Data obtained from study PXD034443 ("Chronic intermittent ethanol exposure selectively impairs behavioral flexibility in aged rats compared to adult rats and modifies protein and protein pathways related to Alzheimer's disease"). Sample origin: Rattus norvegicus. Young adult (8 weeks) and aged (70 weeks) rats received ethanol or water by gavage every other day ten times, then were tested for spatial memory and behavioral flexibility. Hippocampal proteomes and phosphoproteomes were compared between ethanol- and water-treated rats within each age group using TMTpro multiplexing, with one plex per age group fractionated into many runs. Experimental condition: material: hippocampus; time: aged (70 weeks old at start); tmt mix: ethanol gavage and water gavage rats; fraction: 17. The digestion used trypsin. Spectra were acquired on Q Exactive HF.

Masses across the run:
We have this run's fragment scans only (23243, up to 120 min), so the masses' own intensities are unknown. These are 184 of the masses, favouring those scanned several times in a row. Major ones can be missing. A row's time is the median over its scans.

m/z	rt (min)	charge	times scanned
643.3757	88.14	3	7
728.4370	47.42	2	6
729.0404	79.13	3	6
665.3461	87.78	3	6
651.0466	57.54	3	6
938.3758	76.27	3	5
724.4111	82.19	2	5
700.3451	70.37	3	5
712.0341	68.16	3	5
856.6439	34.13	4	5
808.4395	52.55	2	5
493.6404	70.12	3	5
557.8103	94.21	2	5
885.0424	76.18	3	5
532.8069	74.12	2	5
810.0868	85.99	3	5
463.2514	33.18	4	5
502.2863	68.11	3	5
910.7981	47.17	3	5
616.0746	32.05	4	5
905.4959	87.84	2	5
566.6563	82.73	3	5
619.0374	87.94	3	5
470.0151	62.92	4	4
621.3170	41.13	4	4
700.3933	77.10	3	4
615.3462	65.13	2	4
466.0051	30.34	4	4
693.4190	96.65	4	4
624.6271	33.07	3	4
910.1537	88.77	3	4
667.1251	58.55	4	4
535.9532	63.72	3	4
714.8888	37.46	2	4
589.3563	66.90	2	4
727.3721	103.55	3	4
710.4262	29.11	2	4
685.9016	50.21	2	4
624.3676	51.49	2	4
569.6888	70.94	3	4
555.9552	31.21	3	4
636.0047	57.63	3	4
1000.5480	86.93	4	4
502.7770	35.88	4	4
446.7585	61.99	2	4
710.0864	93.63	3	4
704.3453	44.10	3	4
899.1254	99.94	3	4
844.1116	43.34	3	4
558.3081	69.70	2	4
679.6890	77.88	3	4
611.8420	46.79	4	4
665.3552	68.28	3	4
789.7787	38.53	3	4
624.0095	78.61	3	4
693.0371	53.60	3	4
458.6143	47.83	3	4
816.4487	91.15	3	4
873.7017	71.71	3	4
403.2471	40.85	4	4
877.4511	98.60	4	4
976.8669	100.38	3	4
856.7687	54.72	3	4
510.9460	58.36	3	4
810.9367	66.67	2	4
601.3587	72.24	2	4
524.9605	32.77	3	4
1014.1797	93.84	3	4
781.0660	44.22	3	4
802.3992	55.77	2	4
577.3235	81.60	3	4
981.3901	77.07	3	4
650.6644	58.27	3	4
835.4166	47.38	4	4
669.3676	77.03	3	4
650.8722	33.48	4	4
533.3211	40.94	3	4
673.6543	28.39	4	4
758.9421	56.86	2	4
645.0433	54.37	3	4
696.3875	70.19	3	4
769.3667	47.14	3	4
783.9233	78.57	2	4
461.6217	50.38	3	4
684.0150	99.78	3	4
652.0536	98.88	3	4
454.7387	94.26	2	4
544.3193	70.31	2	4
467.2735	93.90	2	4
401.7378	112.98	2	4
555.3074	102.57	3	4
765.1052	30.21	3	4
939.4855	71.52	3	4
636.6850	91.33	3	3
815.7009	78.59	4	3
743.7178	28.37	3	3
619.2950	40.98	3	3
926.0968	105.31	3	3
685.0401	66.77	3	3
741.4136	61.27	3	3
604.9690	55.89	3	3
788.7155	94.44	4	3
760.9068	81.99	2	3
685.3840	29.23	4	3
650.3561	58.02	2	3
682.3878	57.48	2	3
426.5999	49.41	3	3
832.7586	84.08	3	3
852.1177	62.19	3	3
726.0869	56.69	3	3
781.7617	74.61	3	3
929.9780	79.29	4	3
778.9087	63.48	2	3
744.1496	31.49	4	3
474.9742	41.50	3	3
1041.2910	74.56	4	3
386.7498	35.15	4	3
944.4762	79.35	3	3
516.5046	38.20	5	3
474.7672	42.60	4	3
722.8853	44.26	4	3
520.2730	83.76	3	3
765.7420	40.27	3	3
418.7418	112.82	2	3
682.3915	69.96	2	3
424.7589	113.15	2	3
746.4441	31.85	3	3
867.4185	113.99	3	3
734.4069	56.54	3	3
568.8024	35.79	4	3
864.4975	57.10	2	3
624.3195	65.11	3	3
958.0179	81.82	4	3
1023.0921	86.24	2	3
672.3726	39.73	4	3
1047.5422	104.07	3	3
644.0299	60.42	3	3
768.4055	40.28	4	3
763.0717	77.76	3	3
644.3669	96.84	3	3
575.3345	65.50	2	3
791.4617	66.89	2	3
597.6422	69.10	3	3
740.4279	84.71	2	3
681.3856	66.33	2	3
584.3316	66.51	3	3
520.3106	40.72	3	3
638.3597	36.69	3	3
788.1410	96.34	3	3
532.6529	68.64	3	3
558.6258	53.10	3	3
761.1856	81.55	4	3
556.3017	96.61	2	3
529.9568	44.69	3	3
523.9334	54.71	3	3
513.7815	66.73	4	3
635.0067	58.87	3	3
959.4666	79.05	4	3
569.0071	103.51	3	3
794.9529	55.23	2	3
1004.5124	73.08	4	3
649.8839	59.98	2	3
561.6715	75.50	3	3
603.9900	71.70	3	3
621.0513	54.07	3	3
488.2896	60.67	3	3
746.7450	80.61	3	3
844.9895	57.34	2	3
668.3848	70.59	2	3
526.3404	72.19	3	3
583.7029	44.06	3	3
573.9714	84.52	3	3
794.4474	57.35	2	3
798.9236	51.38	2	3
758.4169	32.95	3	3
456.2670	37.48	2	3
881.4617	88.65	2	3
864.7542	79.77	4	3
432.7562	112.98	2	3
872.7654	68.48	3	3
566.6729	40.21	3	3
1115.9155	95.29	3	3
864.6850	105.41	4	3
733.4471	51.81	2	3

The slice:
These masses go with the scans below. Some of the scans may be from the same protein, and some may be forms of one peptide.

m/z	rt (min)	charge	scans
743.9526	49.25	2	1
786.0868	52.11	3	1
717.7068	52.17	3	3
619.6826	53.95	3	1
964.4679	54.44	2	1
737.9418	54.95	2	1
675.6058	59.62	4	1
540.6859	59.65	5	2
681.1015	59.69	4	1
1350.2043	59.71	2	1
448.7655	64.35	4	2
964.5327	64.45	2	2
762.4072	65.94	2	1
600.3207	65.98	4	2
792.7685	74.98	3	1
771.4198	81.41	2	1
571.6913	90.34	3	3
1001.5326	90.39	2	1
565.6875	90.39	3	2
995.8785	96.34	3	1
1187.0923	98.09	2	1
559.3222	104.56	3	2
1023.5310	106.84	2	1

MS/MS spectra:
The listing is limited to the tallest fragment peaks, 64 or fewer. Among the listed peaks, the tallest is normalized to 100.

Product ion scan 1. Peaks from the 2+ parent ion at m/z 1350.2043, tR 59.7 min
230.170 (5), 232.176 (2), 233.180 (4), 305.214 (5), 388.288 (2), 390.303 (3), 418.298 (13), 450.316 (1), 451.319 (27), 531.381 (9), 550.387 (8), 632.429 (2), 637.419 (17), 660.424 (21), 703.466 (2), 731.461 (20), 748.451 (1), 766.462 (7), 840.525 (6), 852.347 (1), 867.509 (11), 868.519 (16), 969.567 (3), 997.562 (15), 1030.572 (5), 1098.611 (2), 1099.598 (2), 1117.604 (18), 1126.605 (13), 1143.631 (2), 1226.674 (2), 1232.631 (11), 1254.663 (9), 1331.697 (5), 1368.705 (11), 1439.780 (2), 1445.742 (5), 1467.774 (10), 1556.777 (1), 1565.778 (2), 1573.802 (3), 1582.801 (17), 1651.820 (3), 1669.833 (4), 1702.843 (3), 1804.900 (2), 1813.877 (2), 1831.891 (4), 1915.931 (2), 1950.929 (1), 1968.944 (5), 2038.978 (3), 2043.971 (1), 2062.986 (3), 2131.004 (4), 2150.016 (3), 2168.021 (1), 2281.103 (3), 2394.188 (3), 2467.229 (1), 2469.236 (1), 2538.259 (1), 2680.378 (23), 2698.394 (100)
Annotated peaks: 451.319 (y1); 550.387 (y2); 637.419 (y3); 766.462 (y4); 867.509 (y5); 1030.572 (y6); 1117.604 (y7); 1232.631 (y8); 1331.697 (y9); 1445.742 (y10); 1573.802 (y11); 1702.843 (y12); 1831.891 (y13); 1968.944 (y14); 418.298 (b1); 531.381 (b2); 660.424 (b3); 731.461 (b4); 868.519 (b5); 997.562 (b6); 1126.605 (b7); 1254.663 (b8); 1368.705 (b9); 1467.774 (b10); 1582.801 (b11); 1669.833 (b12); 2062.986 (b15); 2150.016 (b16); 748.451 (y4-H2O); 1099.598 (y7-H2O); 1556.777 (y11-NH3); 1813.877 (y13-H2O); 1950.929 (y14-H2O); 1565.778 (b11-NH3); 1651.820 (b12-H2O); 1915.931 (b14-H2O); 390.303 (a1); 632.429 (a3); 703.466 (a4); 840.525 (a5); 969.567 (a6); 1098.611 (a7); 1226.674 (a8); 1439.780 (a10); 305.214 (tag ion)
Proposed peptides:
* (+304.21)-LLEAHEEQNVDSYTESVK(+304.21): near certain
Source protein: Alpha-soluble NSF attachment protein (Napa, P54921)

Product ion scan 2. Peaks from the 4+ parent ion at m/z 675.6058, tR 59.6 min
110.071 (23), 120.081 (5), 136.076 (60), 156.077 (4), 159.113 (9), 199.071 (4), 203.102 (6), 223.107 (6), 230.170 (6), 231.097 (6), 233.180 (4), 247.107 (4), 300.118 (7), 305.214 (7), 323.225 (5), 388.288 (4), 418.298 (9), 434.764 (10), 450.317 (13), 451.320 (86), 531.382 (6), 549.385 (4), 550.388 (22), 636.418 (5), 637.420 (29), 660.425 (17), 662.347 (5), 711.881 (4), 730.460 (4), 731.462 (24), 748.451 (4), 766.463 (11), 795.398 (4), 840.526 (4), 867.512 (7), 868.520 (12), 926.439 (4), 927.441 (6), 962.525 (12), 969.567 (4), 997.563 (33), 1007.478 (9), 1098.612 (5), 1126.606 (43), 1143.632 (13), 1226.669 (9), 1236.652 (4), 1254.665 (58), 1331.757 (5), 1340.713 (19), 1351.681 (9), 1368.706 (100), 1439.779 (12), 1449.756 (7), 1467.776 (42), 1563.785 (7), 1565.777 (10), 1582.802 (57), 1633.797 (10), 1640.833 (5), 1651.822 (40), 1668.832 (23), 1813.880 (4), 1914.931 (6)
Same neutral mass as scan 1, in a different charge state and at about the same time. Shared peaks include that scan's b9, b10, b11, y1, y2, y3, y4 and y5.
Annotated peaks: 451.320 (y1); 550.388 (y2); 637.420 (y3); 766.463 (y4); 867.512 (y5); 418.298 (b1); 531.382 (b2); 660.425 (b3); 731.462 (b4); 868.520 (b5); 434.764 (b5^2); 997.563 (b6); 1126.606 (b7); 1254.665 (b8); 1368.706 (b9); 1467.776 (b10); 1582.802 (b11); 748.451 (y4-H2O); 1813.880 (y13-H2O); 1236.652 (b8-H2O); 1351.681 (b9-NH3); 1449.756 (b10-H2O); 1565.777 (b11-NH3); 1651.822 (b12-H2O); 840.526 (a5); 969.567 (a6); 1098.612 (a7); 1226.669 (a8); 1340.713 (a9); 1439.779 (a10); 203.102 (int. TE-CO); 231.097 (int. TE); 110.071 (imm H); 136.076 (imm Y); 305.214 (tag ion)
Proposed peptides:
* (+304.21)-LLEAHEEQNVDSYTESVK(+304.21): near certain
Source protein: Alpha-soluble NSF attachment protein (Napa, P54921)

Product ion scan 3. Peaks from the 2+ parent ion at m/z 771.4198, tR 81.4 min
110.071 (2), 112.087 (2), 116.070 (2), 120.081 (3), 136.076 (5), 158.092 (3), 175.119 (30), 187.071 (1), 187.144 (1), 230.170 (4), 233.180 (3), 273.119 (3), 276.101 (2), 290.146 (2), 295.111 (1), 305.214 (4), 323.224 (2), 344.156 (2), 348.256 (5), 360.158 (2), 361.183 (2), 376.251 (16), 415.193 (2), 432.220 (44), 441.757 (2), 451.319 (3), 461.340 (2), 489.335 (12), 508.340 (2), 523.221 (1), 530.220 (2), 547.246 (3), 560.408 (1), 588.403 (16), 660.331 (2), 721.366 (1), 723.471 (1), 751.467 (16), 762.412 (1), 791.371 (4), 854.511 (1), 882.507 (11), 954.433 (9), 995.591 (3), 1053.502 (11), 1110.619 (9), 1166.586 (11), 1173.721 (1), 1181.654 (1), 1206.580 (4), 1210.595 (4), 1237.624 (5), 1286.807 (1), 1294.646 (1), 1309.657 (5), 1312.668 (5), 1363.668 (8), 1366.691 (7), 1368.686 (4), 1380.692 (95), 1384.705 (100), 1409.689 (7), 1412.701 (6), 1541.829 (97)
Annotated peaks: 175.119 (y1); 290.146 (y2); 361.183 (y3); 432.220 (y4); 547.246 (y5); 660.331 (y6); 791.371 (y7); 954.433 (y8); 1053.502 (y9); 1166.586 (y10); 376.251 (b1); 489.335 (b2); 588.403 (b3); 751.467 (b4); 882.507 (b5); 995.591 (b6); 1110.619 (b7); 1181.654 (b8); 158.092 (y1-NH3); 273.119 (y2-NH3); 344.156 (y3-NH3); 415.193 (y4-NH3); 530.220 (y5-NH3); 348.256 (a1); 461.340 (a2); 560.408 (a3); 723.471 (a4); 854.511 (a5); 762.412 (prec-H2O^2); 1541.829 (prec); 360.158 (int. MID); 523.221 (int. YMID); 112.087 (imm R-NH3); 136.076 (imm Y); 305.214 (tag ion)
Proposed peptides:
* (+304.21)-AIVYMIDAADR: near certain
Source protein: ADP-ribosylation factor-like protein 8B (Arl8b, Q66HA6)

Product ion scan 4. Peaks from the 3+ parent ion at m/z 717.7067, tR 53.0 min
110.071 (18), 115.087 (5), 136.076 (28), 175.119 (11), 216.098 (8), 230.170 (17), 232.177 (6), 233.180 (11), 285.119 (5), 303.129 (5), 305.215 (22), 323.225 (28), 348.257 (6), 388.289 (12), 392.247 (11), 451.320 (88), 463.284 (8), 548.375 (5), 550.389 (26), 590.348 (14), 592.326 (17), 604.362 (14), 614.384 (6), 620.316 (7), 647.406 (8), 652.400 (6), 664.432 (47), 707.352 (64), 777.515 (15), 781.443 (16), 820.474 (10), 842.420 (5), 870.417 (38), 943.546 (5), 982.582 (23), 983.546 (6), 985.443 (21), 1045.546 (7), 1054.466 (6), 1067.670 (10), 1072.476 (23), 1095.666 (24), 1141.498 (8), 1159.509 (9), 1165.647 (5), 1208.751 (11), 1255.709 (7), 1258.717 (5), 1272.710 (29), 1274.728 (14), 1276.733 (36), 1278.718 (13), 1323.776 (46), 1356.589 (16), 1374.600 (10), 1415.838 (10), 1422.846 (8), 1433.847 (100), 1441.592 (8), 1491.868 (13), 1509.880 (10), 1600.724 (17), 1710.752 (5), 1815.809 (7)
Annotated peaks: 451.320 (y1); 550.389 (y2); 664.432 (y3); 777.515 (y4); 392.247 (b1); 463.284 (b2); 592.326 (b3); 707.352 (b4); 870.417 (b5); 985.443 (b6); 1072.476 (b7); 1159.509 (b8); 1374.600 (b10); 647.406 (y3-NH3); 1054.466 (b7-H2O); 1141.498 (b8-H2O); 1356.589 (b10-H2O); 842.420 (a5); 216.098 (int. NT); 285.119 (int. SNT-H2O); 303.129 (int. SNT); 136.076 (imm Y); 305.215 (tag ion)
Proposed peptides:
* (+304.21)-SAEDYN(+0.98)SSNTLNVK(+304.21): near certain
Source protein: Serine/threonine-protein kinase PAK 1 (Pak1, P35465)

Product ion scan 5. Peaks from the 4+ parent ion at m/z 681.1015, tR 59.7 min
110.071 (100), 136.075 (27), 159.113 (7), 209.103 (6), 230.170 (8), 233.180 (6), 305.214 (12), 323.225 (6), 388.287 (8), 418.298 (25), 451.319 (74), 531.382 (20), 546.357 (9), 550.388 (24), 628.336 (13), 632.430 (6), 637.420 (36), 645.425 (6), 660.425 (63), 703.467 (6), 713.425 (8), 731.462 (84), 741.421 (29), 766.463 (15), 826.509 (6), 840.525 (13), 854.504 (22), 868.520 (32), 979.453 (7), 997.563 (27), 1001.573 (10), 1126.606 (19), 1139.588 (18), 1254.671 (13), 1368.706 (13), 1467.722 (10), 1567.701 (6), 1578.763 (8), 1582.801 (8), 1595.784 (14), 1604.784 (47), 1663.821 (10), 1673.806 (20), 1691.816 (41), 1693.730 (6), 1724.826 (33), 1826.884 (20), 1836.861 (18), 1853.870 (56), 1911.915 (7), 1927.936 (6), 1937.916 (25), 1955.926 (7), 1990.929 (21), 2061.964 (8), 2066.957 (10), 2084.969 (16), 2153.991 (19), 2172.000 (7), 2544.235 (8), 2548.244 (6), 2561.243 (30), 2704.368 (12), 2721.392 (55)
Relative to scan 2, this peptide measures about 21.98 Da heavier. Recurring here: scan 2's b6, b7, b8, b9, y1, y2, y3 and y4. Moved by the same mass: that scan's b11 to 1604.784.
Annotated peaks: 451.319 (y1); 550.388 (y2); 637.420 (y3); 766.463 (y4); 1467.722 (y10); 1595.784 (y11); 1724.826 (y12); 1853.870 (y13); 1990.929 (y14); 2061.964 (y15); 418.298 (b1); 531.382 (b2); 660.425 (b3); 731.462 (b4); 868.520 (b5); 997.563 (b6); 1126.606 (b7); 1254.671 (b8); 1368.706 (b9); 1604.784 (b11); 1691.816 (b12); 1955.926 (b14); 2084.969 (b15); 2172.000 (b16); 1578.763 (y11-NH3); 1673.806 (b12-H2O); 1836.861 (b13-H2O); 1937.916 (b14-H2O); 2066.957 (b15-H2O); 2153.991 (b16-H2O); 632.430 (a3); 703.467 (a4); 840.525 (a5); 1663.821 (a12); 1927.936 (a14); 2721.392 (prec); 209.103 (int. AH); 110.071 (imm H); 136.075 (imm Y); 305.214 (tag ion)
Proposed peptides:
* (+304.21)-LLEAHEEQNVDSYTESVK(+304.21) + a sodium ion in place of a proton (+21.982 Da) (site open): very likely
Source protein: Alpha-soluble NSF attachment protein (Napa, P54921)

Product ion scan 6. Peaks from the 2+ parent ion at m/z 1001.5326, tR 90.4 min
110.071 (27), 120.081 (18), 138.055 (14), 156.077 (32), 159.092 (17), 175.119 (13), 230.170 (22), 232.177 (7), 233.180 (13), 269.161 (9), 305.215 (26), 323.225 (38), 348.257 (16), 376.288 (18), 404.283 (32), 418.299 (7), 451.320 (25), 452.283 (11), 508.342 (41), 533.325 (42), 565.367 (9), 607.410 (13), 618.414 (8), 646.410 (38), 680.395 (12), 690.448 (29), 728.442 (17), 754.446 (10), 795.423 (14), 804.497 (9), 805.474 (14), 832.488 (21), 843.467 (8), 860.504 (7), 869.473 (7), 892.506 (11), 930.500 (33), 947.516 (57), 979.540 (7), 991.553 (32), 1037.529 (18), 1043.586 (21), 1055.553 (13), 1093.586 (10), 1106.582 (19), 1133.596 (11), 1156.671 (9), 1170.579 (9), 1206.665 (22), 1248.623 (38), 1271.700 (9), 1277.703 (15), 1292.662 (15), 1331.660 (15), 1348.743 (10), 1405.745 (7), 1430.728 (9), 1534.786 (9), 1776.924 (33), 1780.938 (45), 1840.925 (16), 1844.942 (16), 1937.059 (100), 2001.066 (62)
Annotated peaks: 451.320 (y1); 508.342 (y2); 607.410 (y3); 754.446 (y4); 869.473 (y5); 1055.553 (y6); 1170.579 (y7); 404.283 (b1); 533.325 (b2); 646.410 (b3); 832.488 (b4); 947.516 (b5); 1133.596 (b6); 1248.623 (b7); 690.448 (y4-CH4SO); 805.474 (y5-CH4SO); 991.553 (y6-CH4SO); 1106.582 (y7-CH4SO); 1292.662 (y8-CH4SO); 1405.745 (y9-CH4SO); 1534.786 (y10-CH4SO); 1331.660 (b8-CH4SO); 1430.728 (b9-CH4SO); 376.288 (a1); 618.414 (a3); 804.497 (a4); 159.092 (imm W); 305.215 (tag ion)
Proposed peptides:
* (+304.21)-VELWDWDM(+15.99)VGK(+304.21): near certain
Source protein: RAS protein activator like 1 (Rasal1, D3ZHY9)

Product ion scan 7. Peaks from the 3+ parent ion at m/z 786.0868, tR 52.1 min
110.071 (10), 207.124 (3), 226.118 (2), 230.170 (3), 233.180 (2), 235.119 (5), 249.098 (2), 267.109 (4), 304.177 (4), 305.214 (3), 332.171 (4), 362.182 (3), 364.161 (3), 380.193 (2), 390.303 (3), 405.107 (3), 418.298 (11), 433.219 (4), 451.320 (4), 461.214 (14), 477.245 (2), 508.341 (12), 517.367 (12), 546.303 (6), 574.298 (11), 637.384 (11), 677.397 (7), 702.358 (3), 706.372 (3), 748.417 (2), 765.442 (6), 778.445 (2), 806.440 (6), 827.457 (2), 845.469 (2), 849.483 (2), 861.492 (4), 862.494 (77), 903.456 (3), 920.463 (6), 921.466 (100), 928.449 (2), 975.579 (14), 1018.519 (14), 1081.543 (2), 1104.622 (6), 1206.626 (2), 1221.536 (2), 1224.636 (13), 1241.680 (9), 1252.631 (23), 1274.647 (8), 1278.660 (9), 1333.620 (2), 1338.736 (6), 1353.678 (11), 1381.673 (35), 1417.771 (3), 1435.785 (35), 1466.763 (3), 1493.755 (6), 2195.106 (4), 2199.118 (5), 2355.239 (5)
Annotated peaks: 451.320 (y1); 508.341 (y2); 637.384 (y3); 765.442 (y4); 862.494 (y5); 975.579 (y6); 1104.622 (y7); 1241.680 (y8); 1338.736 (y9); 1435.785 (y10); 418.298 (b1); 517.367 (b2); 677.397 (b3); 806.440 (b4); 921.466 (b5); 1018.519 (b6); 1252.631 (b8); 1381.673 (b9); 748.417 (y4-NH3); 845.469 (y5-NH3); 1417.771 (y10-H2O); 903.456 (b5-H2O); 390.303 (a1); 778.445 (a4); 1224.636 (a8); 1353.678 (a9); 207.124 (int. PH-CO); 226.118 (int. PQ); 235.119 (int. PH); 249.098 (int. HE-H2O); 267.109 (int. HE); 332.171 (int. PPH); 362.182 (int. HEL-H2O); 364.161 (int. PHE); 380.193 (int. HEL); 405.107 (int. C(+57.02)ED); 461.214 (int. PPHE); 477.245 (int. PHEL); 574.298 (int. PPHEL); 702.358 (int. PHELPQ); 110.071 (imm H); 305.214 (tag ion)
Proposed peptides:
* (+304.21)-LVC(+57.02)EDPPHELPQEGK(+304.21): near certain
Source protein: cGMP-dependent 3',5'-cyclic phosphodiesterase (Pde2a, Q01062)

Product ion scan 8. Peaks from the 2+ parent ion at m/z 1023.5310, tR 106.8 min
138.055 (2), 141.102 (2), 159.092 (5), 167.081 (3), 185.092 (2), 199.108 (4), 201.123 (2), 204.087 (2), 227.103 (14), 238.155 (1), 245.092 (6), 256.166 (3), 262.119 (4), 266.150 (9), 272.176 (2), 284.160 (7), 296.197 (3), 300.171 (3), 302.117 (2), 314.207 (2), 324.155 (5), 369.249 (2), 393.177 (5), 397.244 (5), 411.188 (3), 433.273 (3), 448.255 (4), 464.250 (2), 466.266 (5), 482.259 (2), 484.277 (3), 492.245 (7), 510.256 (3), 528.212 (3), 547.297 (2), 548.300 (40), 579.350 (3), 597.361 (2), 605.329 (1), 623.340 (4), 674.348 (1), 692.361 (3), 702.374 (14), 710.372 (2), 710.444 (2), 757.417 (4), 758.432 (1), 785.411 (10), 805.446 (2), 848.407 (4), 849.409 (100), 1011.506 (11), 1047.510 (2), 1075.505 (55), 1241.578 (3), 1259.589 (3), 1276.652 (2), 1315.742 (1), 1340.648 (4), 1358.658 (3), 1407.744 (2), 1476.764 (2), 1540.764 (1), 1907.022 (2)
Annotated peaks: 262.119 (y2); 433.273 (b2); 548.300 (b3); 702.374 (b5); 849.409 (b6); 1075.505 (b8); 1259.589 (b10); 1358.658 (b11); 785.411 (b6-CH4SO); 1011.506 (b8-CH4SO); 1241.578 (b10-H2O); 1340.648 (b11-H2O); 1407.744 (b12-CH4SO); 1540.764 (b13-H2O); 1907.022 (b16-CH4SO); 1047.510 (a8); 167.081 (int. PS-H2O); 185.092 (int. PS); 199.108 (int. PE-CO); 201.123 (int. LS); 227.103 (int. PE); 266.150 (int. PSV-H2O); 272.176 (int. LW-CO); 284.160 (int. PSV); 296.197 (int. LSL-H2O); 300.171 (int. LW); 302.117 (int. PGM(+15.99)); 314.207 (int. LSL); 324.155 (int. PEP); 397.244 (int. PSVL); 411.188 (int. PEPS); 484.277 (int. PSVLS); 510.256 (int. PEPSV); 528.212 (int. PGM(+15.99)PE); 597.361 (int. PSVLSL); 623.340 (int. PEPSVL); 159.092 (imm W)
Proposed peptides:
* (+304.21)-GADPGM(+15.99)PEPSVLSLLWG: near certain
Source protein: Mitochondrial import receptor subunit TOM7 homolog (Tomm7, D3ZMR1)

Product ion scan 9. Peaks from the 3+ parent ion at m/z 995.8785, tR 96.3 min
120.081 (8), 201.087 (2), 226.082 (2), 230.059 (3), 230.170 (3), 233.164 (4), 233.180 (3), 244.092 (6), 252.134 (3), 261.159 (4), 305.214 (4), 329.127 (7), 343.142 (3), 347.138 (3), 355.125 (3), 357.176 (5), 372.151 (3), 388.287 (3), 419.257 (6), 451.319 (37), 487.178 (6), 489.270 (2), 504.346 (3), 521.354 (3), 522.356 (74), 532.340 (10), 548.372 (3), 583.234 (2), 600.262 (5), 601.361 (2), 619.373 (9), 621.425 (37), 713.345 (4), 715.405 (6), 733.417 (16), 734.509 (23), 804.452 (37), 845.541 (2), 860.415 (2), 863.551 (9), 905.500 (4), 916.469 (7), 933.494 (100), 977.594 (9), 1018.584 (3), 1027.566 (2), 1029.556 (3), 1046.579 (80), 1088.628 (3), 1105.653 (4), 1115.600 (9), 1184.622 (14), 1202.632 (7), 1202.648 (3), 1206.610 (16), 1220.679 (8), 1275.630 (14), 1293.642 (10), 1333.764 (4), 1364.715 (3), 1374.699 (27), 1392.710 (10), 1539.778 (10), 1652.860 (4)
Annotated peaks: 451.319 (y1); 522.356 (y2); 621.425 (y3); 734.509 (y4); 863.551 (y5); 977.594 (y6); 1105.653 (y7); 1220.679 (y8); 1333.764 (y9); 419.257 (b1); 532.340 (b2); 619.373 (b3); 733.417 (b4); 804.452 (b5); 933.494 (b6); 1046.579 (b7); 1206.610 (b8); 1293.642 (b9); 1392.710 (b10); 1539.778 (b11); 1652.860 (b12); 845.541 (y5-H2O); 1088.628 (y7-NH3); 601.361 (b3-H2O); 715.405 (b4-H2O); 916.469 (b6-NH3); 1029.556 (b7-NH3); 1275.630 (b9-H2O); 1374.699 (b10-H2O); 504.346 (a2); 905.500 (a6); 1018.584 (a7); 1364.715 (a10); 201.087 (int. AE); 233.164 (int. FL-CO); 244.092 (int. DQ); 261.159 (int. FL); 329.127 (int. C(+57.02)SV-H2O); 347.138 (int. C(+57.02)SV); 357.176 (int. LDQ); 372.151 (int. QNE); 487.178 (int. DQNE); 489.270 (int. FLLD); 120.081 (imm F); 305.214 (tag ion)
Proposed peptides:
* (+304.21)-NLSNAEIC(+57.02)SVFLLDQNELVAK(+304.21): near certain
Source protein: cGMP-dependent 3',5'-cyclic phosphodiesterase (Pde2a, Q01062)

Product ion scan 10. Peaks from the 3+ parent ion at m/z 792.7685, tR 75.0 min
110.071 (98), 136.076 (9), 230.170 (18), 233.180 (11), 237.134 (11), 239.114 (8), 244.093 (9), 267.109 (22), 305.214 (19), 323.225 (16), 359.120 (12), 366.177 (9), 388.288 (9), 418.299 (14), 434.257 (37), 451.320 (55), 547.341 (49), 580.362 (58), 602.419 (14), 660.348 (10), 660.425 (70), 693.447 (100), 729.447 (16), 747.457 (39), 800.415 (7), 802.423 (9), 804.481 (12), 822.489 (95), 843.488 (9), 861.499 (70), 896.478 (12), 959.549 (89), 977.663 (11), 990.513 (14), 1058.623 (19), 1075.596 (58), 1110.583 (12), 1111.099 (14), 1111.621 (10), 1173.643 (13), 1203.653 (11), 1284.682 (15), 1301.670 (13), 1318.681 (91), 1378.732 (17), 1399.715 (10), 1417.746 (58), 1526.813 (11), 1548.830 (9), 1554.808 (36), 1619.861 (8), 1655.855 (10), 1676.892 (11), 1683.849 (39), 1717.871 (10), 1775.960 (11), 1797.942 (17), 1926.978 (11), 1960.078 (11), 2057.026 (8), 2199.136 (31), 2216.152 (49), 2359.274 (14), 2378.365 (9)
Annotated peaks: 451.320 (y1); 580.362 (y2); 693.447 (y3); 822.489 (y4); 959.549 (y5); 1058.623 (y6); 1173.643 (y7); 434.257 (b1); 547.341 (b2); 660.425 (b3); 747.457 (b4); 861.499 (b5); 1075.596 (b7); 1203.653 (b8); 1318.681 (b9); 1417.746 (b10); 1554.808 (b11); 1683.849 (b12); 804.481 (y4-H2O); 1284.682 (y8-NH3); 729.447 (b4-H2O); 843.488 (b5-H2O); 1526.813 (a11); 1655.855 (a12); 237.134 (int. VH); 239.114 (int. HE-CO); 244.093 (int. DQ); 267.109 (int. HE); 359.120 (int. DQD); 366.177 (int. VHE); 110.071 (imm H); 305.214 (tag ion)
Proposed peptides:
* (+304.21)-ELLSNVDQDVHELEK(+304.21): near certain
Source protein: Rho guanine nucleotide exchange factor 2 (Arhgef2, Q5FVC2)

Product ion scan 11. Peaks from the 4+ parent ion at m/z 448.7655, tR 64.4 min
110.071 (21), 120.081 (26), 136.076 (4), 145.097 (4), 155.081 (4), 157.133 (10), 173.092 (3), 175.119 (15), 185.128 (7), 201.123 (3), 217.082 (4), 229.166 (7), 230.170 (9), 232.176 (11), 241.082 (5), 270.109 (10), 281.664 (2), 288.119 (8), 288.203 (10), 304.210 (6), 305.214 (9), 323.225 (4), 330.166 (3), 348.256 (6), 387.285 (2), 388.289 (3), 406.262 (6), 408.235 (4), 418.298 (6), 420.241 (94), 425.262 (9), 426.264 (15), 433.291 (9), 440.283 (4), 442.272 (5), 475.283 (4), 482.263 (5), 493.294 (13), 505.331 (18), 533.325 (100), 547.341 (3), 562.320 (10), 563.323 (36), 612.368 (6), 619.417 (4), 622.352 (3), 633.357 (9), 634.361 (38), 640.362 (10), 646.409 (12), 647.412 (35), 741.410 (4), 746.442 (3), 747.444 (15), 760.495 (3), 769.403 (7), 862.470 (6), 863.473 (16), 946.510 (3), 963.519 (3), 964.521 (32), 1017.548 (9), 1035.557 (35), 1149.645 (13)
Annotated peaks: 175.119 (y1); 288.203 (y2); 425.262 (y3); 562.320 (y4); 281.664 (y4^2); 633.357 (y5); 746.442 (y6); 420.241 (b1); 533.325 (b2); 646.409 (b3); 408.235 (y3-NH3); 505.331 (a2); 270.109 (int. ATD-H2O); 288.119 (int. ATD); 330.166 (int. TDL); 110.071 (imm H); 305.214 (tag ion)
Proposed peptides:
* (+304.21)-DIILATDLAHHLR: near certain
Source protein: cGMP-dependent 3',5'-cyclic phosphodiesterase (Pde2a, Q01062)

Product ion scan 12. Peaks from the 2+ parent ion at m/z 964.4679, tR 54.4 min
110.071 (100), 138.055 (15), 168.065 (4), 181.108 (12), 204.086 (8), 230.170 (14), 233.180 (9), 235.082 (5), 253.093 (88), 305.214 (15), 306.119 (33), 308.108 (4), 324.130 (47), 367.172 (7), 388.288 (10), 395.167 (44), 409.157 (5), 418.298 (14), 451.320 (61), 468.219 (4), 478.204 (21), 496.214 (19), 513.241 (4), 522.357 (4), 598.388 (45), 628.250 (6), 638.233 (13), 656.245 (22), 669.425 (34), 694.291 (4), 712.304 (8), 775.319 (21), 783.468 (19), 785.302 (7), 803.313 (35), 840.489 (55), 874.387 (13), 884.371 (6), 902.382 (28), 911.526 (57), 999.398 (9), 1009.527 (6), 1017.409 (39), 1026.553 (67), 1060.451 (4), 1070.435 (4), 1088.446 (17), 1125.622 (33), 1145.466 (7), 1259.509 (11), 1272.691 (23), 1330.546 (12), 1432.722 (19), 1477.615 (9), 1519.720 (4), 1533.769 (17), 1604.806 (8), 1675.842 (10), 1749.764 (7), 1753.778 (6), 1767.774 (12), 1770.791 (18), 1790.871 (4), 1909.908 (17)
Annotated peaks: 451.320 (y1); 598.388 (y2); 669.425 (y3); 783.468 (y4); 840.489 (y5); 911.526 (y6); 1026.553 (y7); 1125.622 (y8); 1272.691 (y9); 1432.722 (y10); 1533.769 (y11); 1604.806 (y12); 1675.842 (y13); 1790.871 (y14); 253.093 (b2); 324.130 (b3); 395.167 (b4); 496.214 (b5); 656.245 (b6); 803.313 (b7); 902.382 (b8); 1017.409 (b9); 1088.446 (b10); 1145.466 (b11); 1259.509 (b12); 1330.546 (b13); 1477.615 (b14); 1009.527 (y7-NH3); 235.082 (b2-H2O); 306.119 (b3-H2O); 478.204 (b5-H2O); 638.233 (b6-H2O); 785.302 (b7-H2O); 884.371 (b8-H2O); 999.398 (b9-H2O); 1070.435 (b10-H2O); 367.172 (a4); 468.219 (a5); 628.250 (a6); 775.319 (a7); 874.387 (a8); 1060.451 (a10); 308.108 (int. C(+57.02)F); 409.157 (int. TC(+57.02)F); 110.071 (imm H); 305.214 (tag ion)
Proposed peptides:
* HDAATC(+57.02)FVDAGNAFK(+304.21): near certain
Source protein: Alpha-soluble NSF attachment protein (Napa, P54921)

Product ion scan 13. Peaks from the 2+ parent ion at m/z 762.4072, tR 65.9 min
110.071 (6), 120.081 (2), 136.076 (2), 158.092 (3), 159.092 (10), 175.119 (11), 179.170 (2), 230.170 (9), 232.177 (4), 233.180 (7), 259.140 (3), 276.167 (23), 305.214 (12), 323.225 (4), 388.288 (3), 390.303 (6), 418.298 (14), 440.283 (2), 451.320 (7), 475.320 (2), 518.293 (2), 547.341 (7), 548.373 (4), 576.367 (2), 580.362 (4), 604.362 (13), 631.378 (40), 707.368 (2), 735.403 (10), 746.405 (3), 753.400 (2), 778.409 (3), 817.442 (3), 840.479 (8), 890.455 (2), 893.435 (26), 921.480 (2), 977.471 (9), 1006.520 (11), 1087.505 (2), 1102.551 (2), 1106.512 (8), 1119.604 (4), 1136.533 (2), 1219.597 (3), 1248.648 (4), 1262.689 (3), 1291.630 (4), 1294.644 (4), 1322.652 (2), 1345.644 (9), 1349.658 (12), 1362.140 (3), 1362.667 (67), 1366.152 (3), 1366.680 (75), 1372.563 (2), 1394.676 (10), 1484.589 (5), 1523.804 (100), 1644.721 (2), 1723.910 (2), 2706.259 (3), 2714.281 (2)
Annotated peaks: 175.119 (y1); 276.167 (y2); 518.293 (y4); 631.378 (y5); 746.405 (y6); 817.442 (y7); 977.471 (y8); 1106.512 (y9); 418.298 (b1); 547.341 (b2); 707.368 (b3); 778.409 (b4); 893.435 (b5); 1006.520 (b6); 1119.604 (b7); 1248.648 (b8); 158.092 (y1-NH3); 259.140 (y2-NH3); 390.303 (a1); 753.400 (prec-H2O^2); 1523.804 (prec); 305.214 (tag ion)
Proposed peptides:
* (+304.21)-LEC(+57.02)ADLLETR: near certain
Source protein: Aspartate--tRNA ligase, mitochondrial (Dars2, Q3KRD0)

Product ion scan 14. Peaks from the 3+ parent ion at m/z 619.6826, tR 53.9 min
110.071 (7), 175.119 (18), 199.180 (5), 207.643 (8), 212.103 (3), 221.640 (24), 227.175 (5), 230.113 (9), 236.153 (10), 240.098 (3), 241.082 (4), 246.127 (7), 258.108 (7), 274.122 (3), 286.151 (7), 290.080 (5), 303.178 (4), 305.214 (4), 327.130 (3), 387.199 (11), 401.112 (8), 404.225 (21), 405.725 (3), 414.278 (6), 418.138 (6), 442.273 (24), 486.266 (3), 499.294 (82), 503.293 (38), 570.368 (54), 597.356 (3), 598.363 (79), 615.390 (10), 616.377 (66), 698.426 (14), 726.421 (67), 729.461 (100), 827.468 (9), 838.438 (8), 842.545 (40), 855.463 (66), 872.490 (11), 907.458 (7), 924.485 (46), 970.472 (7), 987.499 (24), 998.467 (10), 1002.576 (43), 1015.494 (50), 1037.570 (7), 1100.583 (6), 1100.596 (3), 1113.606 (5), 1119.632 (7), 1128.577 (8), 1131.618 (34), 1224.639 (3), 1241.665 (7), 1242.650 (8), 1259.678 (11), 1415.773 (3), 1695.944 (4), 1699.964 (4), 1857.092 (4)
Annotated peaks: 175.119 (y1); 303.178 (y2); 404.225 (y3); 503.293 (y4); 616.377 (y5); 729.461 (y6); 842.545 (y7); 1002.576 (y8); 1131.618 (y9); 1259.678 (y10); 1415.773 (y12); 442.273 (b1); 221.640 (b1^2); 499.294 (b2); 598.363 (b3); 726.421 (b4); 855.463 (b5); 1015.494 (b6); 1128.577 (b7); 1241.665 (b8); 286.151 (y2-NH3); 387.199 (y3-NH3); 486.266 (y4-NH3); 1113.606 (y9-H2O); 1242.650 (y10-NH3); 838.438 (b5-NH3); 998.467 (b6-NH3); 1224.639 (b8-NH3); 414.278 (a1); 570.368 (a3); 698.426 (a4); 827.468 (a5); 987.499 (a6); 1100.583 (a7); 199.180 (int. IL-CO); 212.103 (int. TQ-H2O); 227.175 (int. IL); 230.113 (int. TQ); 240.098 (int. QE-H2O); 246.127 (int. C(+57.02)I-CO); 258.108 (int. QE); 274.122 (int. C(+57.02)I); 290.080 (int. EC(+57.02)); 418.138 (int. QEC(+57.02)); 110.071 (imm H); 305.214 (tag ion)
Proposed peptides:
* (+304.21)-HGVQEC(+57.02)ILLVTQR: near certain
Source protein: Rho guanine nucleotide exchange factor 2 (Arhgef2, Q5FVC2)

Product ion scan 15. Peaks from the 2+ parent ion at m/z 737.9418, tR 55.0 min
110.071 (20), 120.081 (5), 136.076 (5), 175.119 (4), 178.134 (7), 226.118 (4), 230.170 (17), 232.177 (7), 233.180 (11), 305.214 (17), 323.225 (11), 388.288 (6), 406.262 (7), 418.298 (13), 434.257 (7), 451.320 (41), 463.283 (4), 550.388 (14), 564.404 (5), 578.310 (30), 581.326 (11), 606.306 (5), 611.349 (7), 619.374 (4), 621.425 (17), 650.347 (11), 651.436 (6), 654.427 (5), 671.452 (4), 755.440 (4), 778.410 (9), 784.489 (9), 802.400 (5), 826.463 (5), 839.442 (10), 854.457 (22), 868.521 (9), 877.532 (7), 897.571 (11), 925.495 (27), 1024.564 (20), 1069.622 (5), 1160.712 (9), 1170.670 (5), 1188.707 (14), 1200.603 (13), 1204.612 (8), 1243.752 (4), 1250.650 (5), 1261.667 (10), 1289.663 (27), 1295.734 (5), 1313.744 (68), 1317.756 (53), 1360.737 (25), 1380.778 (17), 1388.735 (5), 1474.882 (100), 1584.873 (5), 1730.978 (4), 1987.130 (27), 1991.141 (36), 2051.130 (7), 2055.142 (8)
Annotated peaks: 451.320 (y1); 550.388 (y2); 621.425 (y3); 784.489 (y4); 897.571 (y5); 1069.622 (y7); 406.262 (b1); 463.283 (b2); 578.310 (b3); 854.457 (b5); 925.495 (b6); 1024.564 (b7); 826.463 (a5); 1474.882 (prec); 136.076 (imm Y); 305.214 (tag ion)
Proposed peptides:
* (+304.21)-TGDLYAVK(+304.21): near certain
Source protein: Serine/threonine-protein kinase TBK1 (Tbk1, D4A7D3)

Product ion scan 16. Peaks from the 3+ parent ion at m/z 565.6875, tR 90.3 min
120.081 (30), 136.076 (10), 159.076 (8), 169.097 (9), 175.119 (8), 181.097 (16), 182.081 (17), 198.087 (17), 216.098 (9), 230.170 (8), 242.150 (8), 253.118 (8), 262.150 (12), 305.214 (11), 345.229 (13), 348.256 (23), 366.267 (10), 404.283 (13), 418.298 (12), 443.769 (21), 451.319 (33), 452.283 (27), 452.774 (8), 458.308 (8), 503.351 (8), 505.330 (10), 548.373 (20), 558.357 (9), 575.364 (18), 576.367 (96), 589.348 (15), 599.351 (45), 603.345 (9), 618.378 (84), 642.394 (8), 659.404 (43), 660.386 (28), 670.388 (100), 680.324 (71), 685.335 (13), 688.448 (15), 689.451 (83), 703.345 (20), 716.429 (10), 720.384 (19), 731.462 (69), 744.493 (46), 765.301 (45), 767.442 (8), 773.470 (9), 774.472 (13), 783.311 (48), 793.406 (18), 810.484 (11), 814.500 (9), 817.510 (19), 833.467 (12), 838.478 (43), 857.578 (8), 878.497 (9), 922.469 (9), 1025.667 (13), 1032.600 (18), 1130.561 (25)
Annotated peaks: 451.319 (y1); 548.373 (y2); 744.493 (y4); 857.578 (y5); 1025.667 (y7); 452.283 (b1); 599.351 (b2); 670.388 (b3); 767.442 (b4); 838.478 (b5); 642.394 (a3); 810.484 (a5); 120.081 (imm F); 305.214 (tag ion)
Proposed peptides:
* (+304.21)-FFAPAILT(-18.01)PK(+304.21): very likely
Source protein: RAS protein activator like 1 (Rasal1, D3ZHY9)

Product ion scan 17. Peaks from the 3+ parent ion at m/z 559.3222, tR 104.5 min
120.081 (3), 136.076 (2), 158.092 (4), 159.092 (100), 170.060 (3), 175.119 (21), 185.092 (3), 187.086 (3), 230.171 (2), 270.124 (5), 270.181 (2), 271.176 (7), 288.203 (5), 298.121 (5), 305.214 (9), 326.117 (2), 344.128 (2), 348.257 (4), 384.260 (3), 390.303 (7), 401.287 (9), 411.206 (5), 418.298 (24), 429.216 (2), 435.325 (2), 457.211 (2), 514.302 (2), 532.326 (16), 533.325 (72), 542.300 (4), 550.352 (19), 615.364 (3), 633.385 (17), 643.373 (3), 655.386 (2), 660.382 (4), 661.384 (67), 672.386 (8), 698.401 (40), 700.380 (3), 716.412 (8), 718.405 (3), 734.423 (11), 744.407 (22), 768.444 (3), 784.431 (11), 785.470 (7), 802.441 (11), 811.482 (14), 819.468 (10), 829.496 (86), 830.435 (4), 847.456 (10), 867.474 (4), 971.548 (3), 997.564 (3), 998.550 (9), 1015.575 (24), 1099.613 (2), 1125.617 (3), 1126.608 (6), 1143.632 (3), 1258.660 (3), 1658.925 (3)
Annotated peaks: 175.119 (y1); 288.203 (y2); 401.287 (y3); 532.326 (y4); 716.412 (y6); 829.496 (y7); 1015.575 (y8); 1143.632 (y9); 1258.660 (y10); 418.298 (b1); 533.325 (b2); 661.384 (b3); 847.456 (b4); 158.092 (y1-NH3); 271.176 (y2-NH3); 384.260 (y3-NH3); 615.364 (y5-H2O); 698.401 (y6-H2O); 811.482 (y7-H2O); 997.564 (y8-H2O); 998.550 (y8-NH3); 1125.617 (y9-H2O); 643.373 (b3-H2O); 830.435 (b4-NH3); 390.303 (a1); 819.468 (a4); 185.092 (int. T(-18.01)T); 429.216 (int. LT(-18.01)TM); 159.092 (imm W); 305.214 (tag ion)
Proposed peptides:
* (+304.21)-LDQWLT(-18.01)TMLLR: likely
* (+304.21)-LDQWLTT(-18.01)MLLR: long shot
The fragments leave the site open.
Source protein: Alpha-soluble NSF attachment protein (Napa, P54921) (or a close relative), if the peptide is right

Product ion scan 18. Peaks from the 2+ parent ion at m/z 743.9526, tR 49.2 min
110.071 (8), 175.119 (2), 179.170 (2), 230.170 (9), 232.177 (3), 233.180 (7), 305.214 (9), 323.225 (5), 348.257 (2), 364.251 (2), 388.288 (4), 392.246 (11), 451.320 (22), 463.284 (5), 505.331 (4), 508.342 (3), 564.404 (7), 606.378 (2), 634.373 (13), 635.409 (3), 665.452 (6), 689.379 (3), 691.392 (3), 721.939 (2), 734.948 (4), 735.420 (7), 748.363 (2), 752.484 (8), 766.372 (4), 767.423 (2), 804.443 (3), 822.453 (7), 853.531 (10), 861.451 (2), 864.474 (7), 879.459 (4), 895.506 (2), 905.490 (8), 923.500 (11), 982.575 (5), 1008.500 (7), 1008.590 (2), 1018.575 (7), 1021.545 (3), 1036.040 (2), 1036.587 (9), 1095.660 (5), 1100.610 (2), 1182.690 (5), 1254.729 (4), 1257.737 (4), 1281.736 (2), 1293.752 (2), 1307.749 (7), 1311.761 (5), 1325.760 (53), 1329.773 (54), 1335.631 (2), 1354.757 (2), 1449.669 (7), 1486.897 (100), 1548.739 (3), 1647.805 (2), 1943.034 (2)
Annotated peaks: 451.320 (y1); 564.404 (y2); 665.452 (y3); 752.484 (y4); 853.531 (y5); 982.575 (y6); 1095.660 (y7); 392.246 (b1); 505.331 (b2); 634.373 (b3); 735.420 (b4); 822.453 (b5); 923.500 (b6); 1036.587 (b7); 804.443 (b5-H2O); 905.490 (b6-H2O); 1018.575 (b7-H2O); 364.251 (a1); 606.378 (a3); 895.506 (a6); 1008.590 (a7); 734.948 (prec-H2O^2); 1486.897 (prec); 305.214 (tag ion)
Proposed peptides:
* (+304.21)-SLETSTIK(+304.21): near certain
Source protein: RAS protein activator like 1 (Rasal1, D3ZHY9)

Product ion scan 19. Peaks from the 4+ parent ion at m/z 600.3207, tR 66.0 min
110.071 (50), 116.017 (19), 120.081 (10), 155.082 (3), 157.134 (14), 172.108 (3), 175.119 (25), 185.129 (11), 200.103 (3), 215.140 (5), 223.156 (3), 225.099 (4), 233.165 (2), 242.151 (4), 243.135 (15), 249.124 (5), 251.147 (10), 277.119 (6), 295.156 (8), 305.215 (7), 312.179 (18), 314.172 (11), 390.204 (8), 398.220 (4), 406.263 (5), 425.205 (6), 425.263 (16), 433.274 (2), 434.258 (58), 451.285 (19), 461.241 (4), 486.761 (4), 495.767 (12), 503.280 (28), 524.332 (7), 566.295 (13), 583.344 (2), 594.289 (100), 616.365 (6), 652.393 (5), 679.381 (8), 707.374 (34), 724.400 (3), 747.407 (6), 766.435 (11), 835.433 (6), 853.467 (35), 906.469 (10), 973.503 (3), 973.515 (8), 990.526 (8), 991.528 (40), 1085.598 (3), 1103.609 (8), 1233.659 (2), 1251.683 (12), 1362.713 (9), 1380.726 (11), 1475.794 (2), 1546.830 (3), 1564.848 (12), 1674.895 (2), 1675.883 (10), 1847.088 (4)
Annotated peaks: 175.119 (y1); 312.179 (y2); 425.263 (y3); 524.332 (y4); 652.393 (y5); 766.435 (y6); 853.467 (y7); 990.526 (y8); 495.767 (y8^2); 1103.609 (y9); 434.258 (b1); 594.289 (b2); 707.374 (b3); 835.433 (b4); 906.469 (b5); 295.156 (y2-NH3); 973.503 (y8-NH3); 486.761 (y8-H2O^2); 1085.598 (y9-H2O); 1233.659 (y10-NH3); 1546.830 (y13-NH3); 406.263 (a1); 566.295 (a2); 679.381 (a3); 157.134 (int. AL-CO); 172.108 (int. QA-CO); 185.129 (int. AL); 200.103 (int. QA); 215.140 (int. LE-CO); 225.099 (int. HS); 242.151 (int. LQ); 243.135 (int. LE); 249.124 (int. EF-CO); 277.119 (int. EF); 314.172 (int. ALE); 390.204 (int. LEF); 398.220 (int. FLH); 461.241 (int. ALEF); 110.071 (imm H); 120.081 (imm F); 305.215 (tag ion)
Proposed peptides:
* (+304.21)-EC(+57.02)LQALEFLHSNQVIHR: near certain
Source protein: Serine/threonine-protein kinase PAK 1 (Pak1, P35465)

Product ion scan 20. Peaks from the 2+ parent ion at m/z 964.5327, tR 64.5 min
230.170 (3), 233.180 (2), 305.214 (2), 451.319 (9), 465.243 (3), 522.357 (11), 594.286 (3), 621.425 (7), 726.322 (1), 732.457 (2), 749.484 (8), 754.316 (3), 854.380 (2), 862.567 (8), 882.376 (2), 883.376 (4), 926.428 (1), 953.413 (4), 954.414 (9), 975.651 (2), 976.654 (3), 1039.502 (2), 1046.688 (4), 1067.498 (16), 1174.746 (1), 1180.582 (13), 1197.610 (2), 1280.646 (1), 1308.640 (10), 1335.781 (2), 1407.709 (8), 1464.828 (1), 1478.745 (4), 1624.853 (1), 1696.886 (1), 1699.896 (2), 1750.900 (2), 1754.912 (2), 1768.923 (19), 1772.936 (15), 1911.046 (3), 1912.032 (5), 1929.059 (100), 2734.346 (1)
Annotated peaks: 451.319 (y1); 522.357 (y2); 621.425 (y3); 749.484 (y4); 862.567 (y5); 975.651 (y6); 1046.688 (y7); 1174.746 (y8); 465.243 (b1); 594.286 (b2); 754.316 (b3); 882.376 (b4); 953.413 (b5); 732.457 (y4-NH3); 726.322 (a3); 854.380 (a4); 305.214 (tag ion)
Proposed peptides:
* (+304.21)-C(+57.02)EC(+57.02)QALLQVAK(+304.21): near certain
Source protein: cGMP-dependent 3',5'-cyclic phosphodiesterase (Pde2a, Q01062)

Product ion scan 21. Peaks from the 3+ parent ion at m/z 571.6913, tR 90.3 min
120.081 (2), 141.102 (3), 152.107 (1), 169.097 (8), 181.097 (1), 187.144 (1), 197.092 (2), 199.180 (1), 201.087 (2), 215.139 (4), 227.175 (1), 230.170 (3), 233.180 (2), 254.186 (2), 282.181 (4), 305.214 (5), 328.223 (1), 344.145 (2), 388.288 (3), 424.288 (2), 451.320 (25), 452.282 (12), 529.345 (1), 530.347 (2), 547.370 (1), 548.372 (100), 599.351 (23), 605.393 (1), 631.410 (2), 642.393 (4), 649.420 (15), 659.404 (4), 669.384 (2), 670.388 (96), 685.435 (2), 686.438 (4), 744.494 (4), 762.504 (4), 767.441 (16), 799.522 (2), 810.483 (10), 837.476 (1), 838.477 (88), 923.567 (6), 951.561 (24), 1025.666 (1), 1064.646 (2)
Against scan 16, the neutral mass is about 18.01 Da heavier. Shared peaks include scan 16's b1, b2, b3, b4, b5, y1 and y2. Moved by the same mass: that scan's y4 to 762.504.
Annotated peaks: 451.320 (y1); 548.372 (y2); 649.420 (y3); 762.504 (y4); 452.282 (b1); 599.351 (b2); 670.388 (b3); 767.441 (b4); 838.477 (b5); 951.561 (b6); 1064.646 (b7); 631.410 (y3-H2O); 744.494 (y4-H2O); 1025.666 (y7-H2O); 424.288 (a1); 642.393 (a3); 810.483 (a5); 923.567 (a6); 141.102 (int. AP-CO); 169.097 (int. AP); 187.144 (int. LT-CO); 199.180 (int. IL-CO); 215.139 (int. LT); 227.175 (int. IL); 282.181 (int. PAI); 328.223 (int. ILT); 120.081 (imm F); 305.214 (tag ion)
Proposed peptides:
* (+304.21)-FFAPAILTPK(+304.21): near certain
Source protein: RAS protein activator like 1 (Rasal1, D3ZHY9)

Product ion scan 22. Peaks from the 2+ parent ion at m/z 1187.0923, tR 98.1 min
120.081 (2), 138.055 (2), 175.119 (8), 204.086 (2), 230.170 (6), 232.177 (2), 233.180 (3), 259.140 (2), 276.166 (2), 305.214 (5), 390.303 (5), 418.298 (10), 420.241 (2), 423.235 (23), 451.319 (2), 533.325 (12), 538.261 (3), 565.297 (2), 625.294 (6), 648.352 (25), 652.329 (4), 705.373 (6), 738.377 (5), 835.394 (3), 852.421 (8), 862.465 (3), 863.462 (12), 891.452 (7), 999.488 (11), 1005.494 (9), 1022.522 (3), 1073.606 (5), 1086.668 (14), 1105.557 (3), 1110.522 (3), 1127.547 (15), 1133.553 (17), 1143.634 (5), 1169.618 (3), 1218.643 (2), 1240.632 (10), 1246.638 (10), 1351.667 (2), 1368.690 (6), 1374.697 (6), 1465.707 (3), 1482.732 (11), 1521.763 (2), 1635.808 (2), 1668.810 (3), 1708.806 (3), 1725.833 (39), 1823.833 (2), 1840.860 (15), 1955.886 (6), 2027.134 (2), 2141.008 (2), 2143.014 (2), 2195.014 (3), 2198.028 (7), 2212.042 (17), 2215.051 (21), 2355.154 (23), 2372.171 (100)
Annotated peaks: 175.119 (y1); 276.166 (y2); 423.235 (y3); 538.261 (y4); 625.294 (y5); 738.377 (y6); 852.421 (y7); 999.488 (y8); 1127.547 (y9); 1240.632 (y10); 1368.690 (y11); 1482.732 (y12); 1668.810 (y13); 1725.833 (y14); 1840.860 (y15); 1955.886 (y16); 418.298 (b1); 533.325 (b2); 648.352 (b3); 705.373 (b4); 891.452 (b5); 1005.494 (b6); 1133.553 (b7); 1246.638 (b8); 1374.697 (b9); 1521.763 (b10); 1635.808 (b11); 259.140 (y2-NH3); 835.394 (y7-NH3); 1110.522 (y9-NH3); 1351.667 (y11-NH3); 1465.707 (y12-NH3); 1708.806 (y14-NH3); 1823.833 (y15-NH3); 390.303 (a1); 863.462 (a5); 1105.557 (a7); 1218.643 (a8); 120.081 (imm F); 305.214 (tag ion)
Proposed peptides:
* (+304.21)-LDDGWNQIQFNLSDFTR: near certain
Source protein: RCG39041, isoform CRA_b (rCG_39041, A6JY07)

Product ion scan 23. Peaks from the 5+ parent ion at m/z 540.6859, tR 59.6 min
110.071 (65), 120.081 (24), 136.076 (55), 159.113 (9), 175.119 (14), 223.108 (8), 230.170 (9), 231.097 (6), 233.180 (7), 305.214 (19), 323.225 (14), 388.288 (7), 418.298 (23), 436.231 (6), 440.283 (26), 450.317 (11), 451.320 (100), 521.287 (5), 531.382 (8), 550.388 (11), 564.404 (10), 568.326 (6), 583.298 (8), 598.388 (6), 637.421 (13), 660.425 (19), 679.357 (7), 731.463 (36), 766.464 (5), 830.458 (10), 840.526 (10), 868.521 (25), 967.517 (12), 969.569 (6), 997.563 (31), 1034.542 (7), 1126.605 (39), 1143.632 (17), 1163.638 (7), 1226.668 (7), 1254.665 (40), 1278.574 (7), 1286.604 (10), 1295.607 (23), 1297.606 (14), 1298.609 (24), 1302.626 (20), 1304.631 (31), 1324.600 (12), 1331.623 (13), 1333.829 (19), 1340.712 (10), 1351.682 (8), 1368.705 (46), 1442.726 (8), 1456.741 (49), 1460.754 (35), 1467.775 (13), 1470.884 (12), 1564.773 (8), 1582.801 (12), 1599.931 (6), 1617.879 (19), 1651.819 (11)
The same neutral mass as scan 1, at another charge and at about the same time. Recurring here: scan 1's b8, b9, b10, b11, y1, y2, y3 and y4.
Annotated peaks: 451.320 (y1); 550.388 (y2); 637.421 (y3); 766.464 (y4); 418.298 (b1); 531.382 (b2); 660.425 (b3); 731.463 (b4); 868.521 (b5); 997.563 (b6); 1126.605 (b7); 1254.665 (b8); 1368.705 (b9); 1467.775 (b10); 1582.801 (b11); 1351.682 (b9-NH3); 1651.819 (b12-H2O); 840.526 (a5); 969.569 (a6); 1226.668 (a8); 1340.712 (a9); 231.097 (int. TE); 110.071 (imm H); 136.076 (imm Y); 305.214 (tag ion)
Proposed peptides:
* (+304.21)-LLEAHEEQNVDSYTESVK(+304.21): near certain
Source protein: Alpha-soluble NSF attachment protein (Napa, P54921)

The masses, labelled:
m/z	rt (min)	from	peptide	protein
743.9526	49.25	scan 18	(+304.21)-SLETSTIK(+304.21)	Rasal1
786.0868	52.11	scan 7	(+304.21)-LVC(+57.02)EDPPHELPQEGK(+304.21)	Pde2a
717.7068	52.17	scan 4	(+304.21)-SAEDYN(+0.98)SSNTLNVK(+304.21)	Pak1
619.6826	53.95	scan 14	(+304.21)-HGVQEC(+57.02)ILLVTQR	Arhgef2
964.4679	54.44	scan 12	HDAATC(+57.02)FVDAGNAFK(+304.21)	Napa
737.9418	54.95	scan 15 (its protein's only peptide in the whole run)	(+304.21)-TGDLYAVK(+304.21)	Tbk1 (rests on one peptide)
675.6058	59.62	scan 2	(+304.21)-LLEAHEEQNVDSYTESVK(+304.21)	Napa
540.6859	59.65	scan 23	(+304.21)-LLEAHEEQNVDSYTESVK(+304.21)	Napa
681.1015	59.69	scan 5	(+304.21)-LLEAHEEQNVDSYTESVK(+304.21) with a sodium ion in place of a proton (+21.982 Da) (unlocalised)	Napa
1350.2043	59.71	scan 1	(+304.21)-LLEAHEEQNVDSYTESVK(+304.21)	Napa
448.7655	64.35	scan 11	(+304.21)-DIILATDLAHHLR	Pde2a
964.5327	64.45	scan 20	(+304.21)-C(+57.02)EC(+57.02)QALLQVAK(+304.21)	Pde2a
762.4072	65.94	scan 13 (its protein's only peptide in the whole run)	(+304.21)-LEC(+57.02)ADLLETR	Dars2 (rests on one peptide)
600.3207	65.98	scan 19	(+304.21)-EC(+57.02)LQALEFLHSNQVIHR	Pak1
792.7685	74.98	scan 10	(+304.21)-ELLSNVDQDVHELEK(+304.21)	Arhgef2
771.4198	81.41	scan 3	(+304.21)-AIVYMIDAADR	Arl8b
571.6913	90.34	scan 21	(+304.21)-FFAPAILTPK(+304.21)	Rasal1
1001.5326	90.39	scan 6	(+304.21)-VELWDWDM(+15.99)VGK(+304.21)	Rasal1
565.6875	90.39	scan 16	(+304.21)-FFAPAILT(-18.01)PK(+304.21)	Rasal1
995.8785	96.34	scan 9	(+304.21)-NLSNAEIC(+57.02)SVFLLDQNELVAK(+304.21)	Pde2a
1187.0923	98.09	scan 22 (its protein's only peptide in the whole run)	(+304.21)-LDDGWNQIQFNLSDFTR	RCG39041, isoform CRA_b (A6JY07) (rests on one peptide)
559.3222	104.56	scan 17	(+304.21)-LDQWLT(-18.01)TMLLR (uncertain)	Napa (or a close relative), if the peptide is right
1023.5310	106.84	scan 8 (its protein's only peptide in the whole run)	(+304.21)-GADPGM(+15.99)PEPSVLSLLWG	Tomm7 (rests on one peptide)

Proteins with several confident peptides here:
- Scans 1, 2, 5, 12 and 23: 2 peptides of Alpha-soluble NSF attachment protein (Napa, P54921). These scans cover residues 79-93 and 247-264 of its 295 residues. Scan 17 may belong here too.
- Scans 4 and 19: 2 peptides of Serine/threonine-protein kinase PAK 1 (Pak1, P35465). These scans cover residues 149-162 and 371-387 of its 544 residues.
- Scans 6, 16, 18 and 21: 3 peptides of RAS protein activator like 1 (Rasal1, D3ZHY9). These scans cover residues 166-173, 198-208 and 472-481 of its 801 residues.
- Scans 7, 9, 11 and 20: 4 peptides of cGMP-dependent 3',5'-cyclic phosphodiesterase (Pde2a, Q01062). These scans cover residues 83-97, 379-389, 411-431 and 751-763 of its 928 residues.
- Scans 10 and 14: 2 peptides of Rho guanine nucleotide exchange factor 2 (Arhgef2, Q5FVC2). These scans cover residues 379-391 and 425-439 of its 985 residues.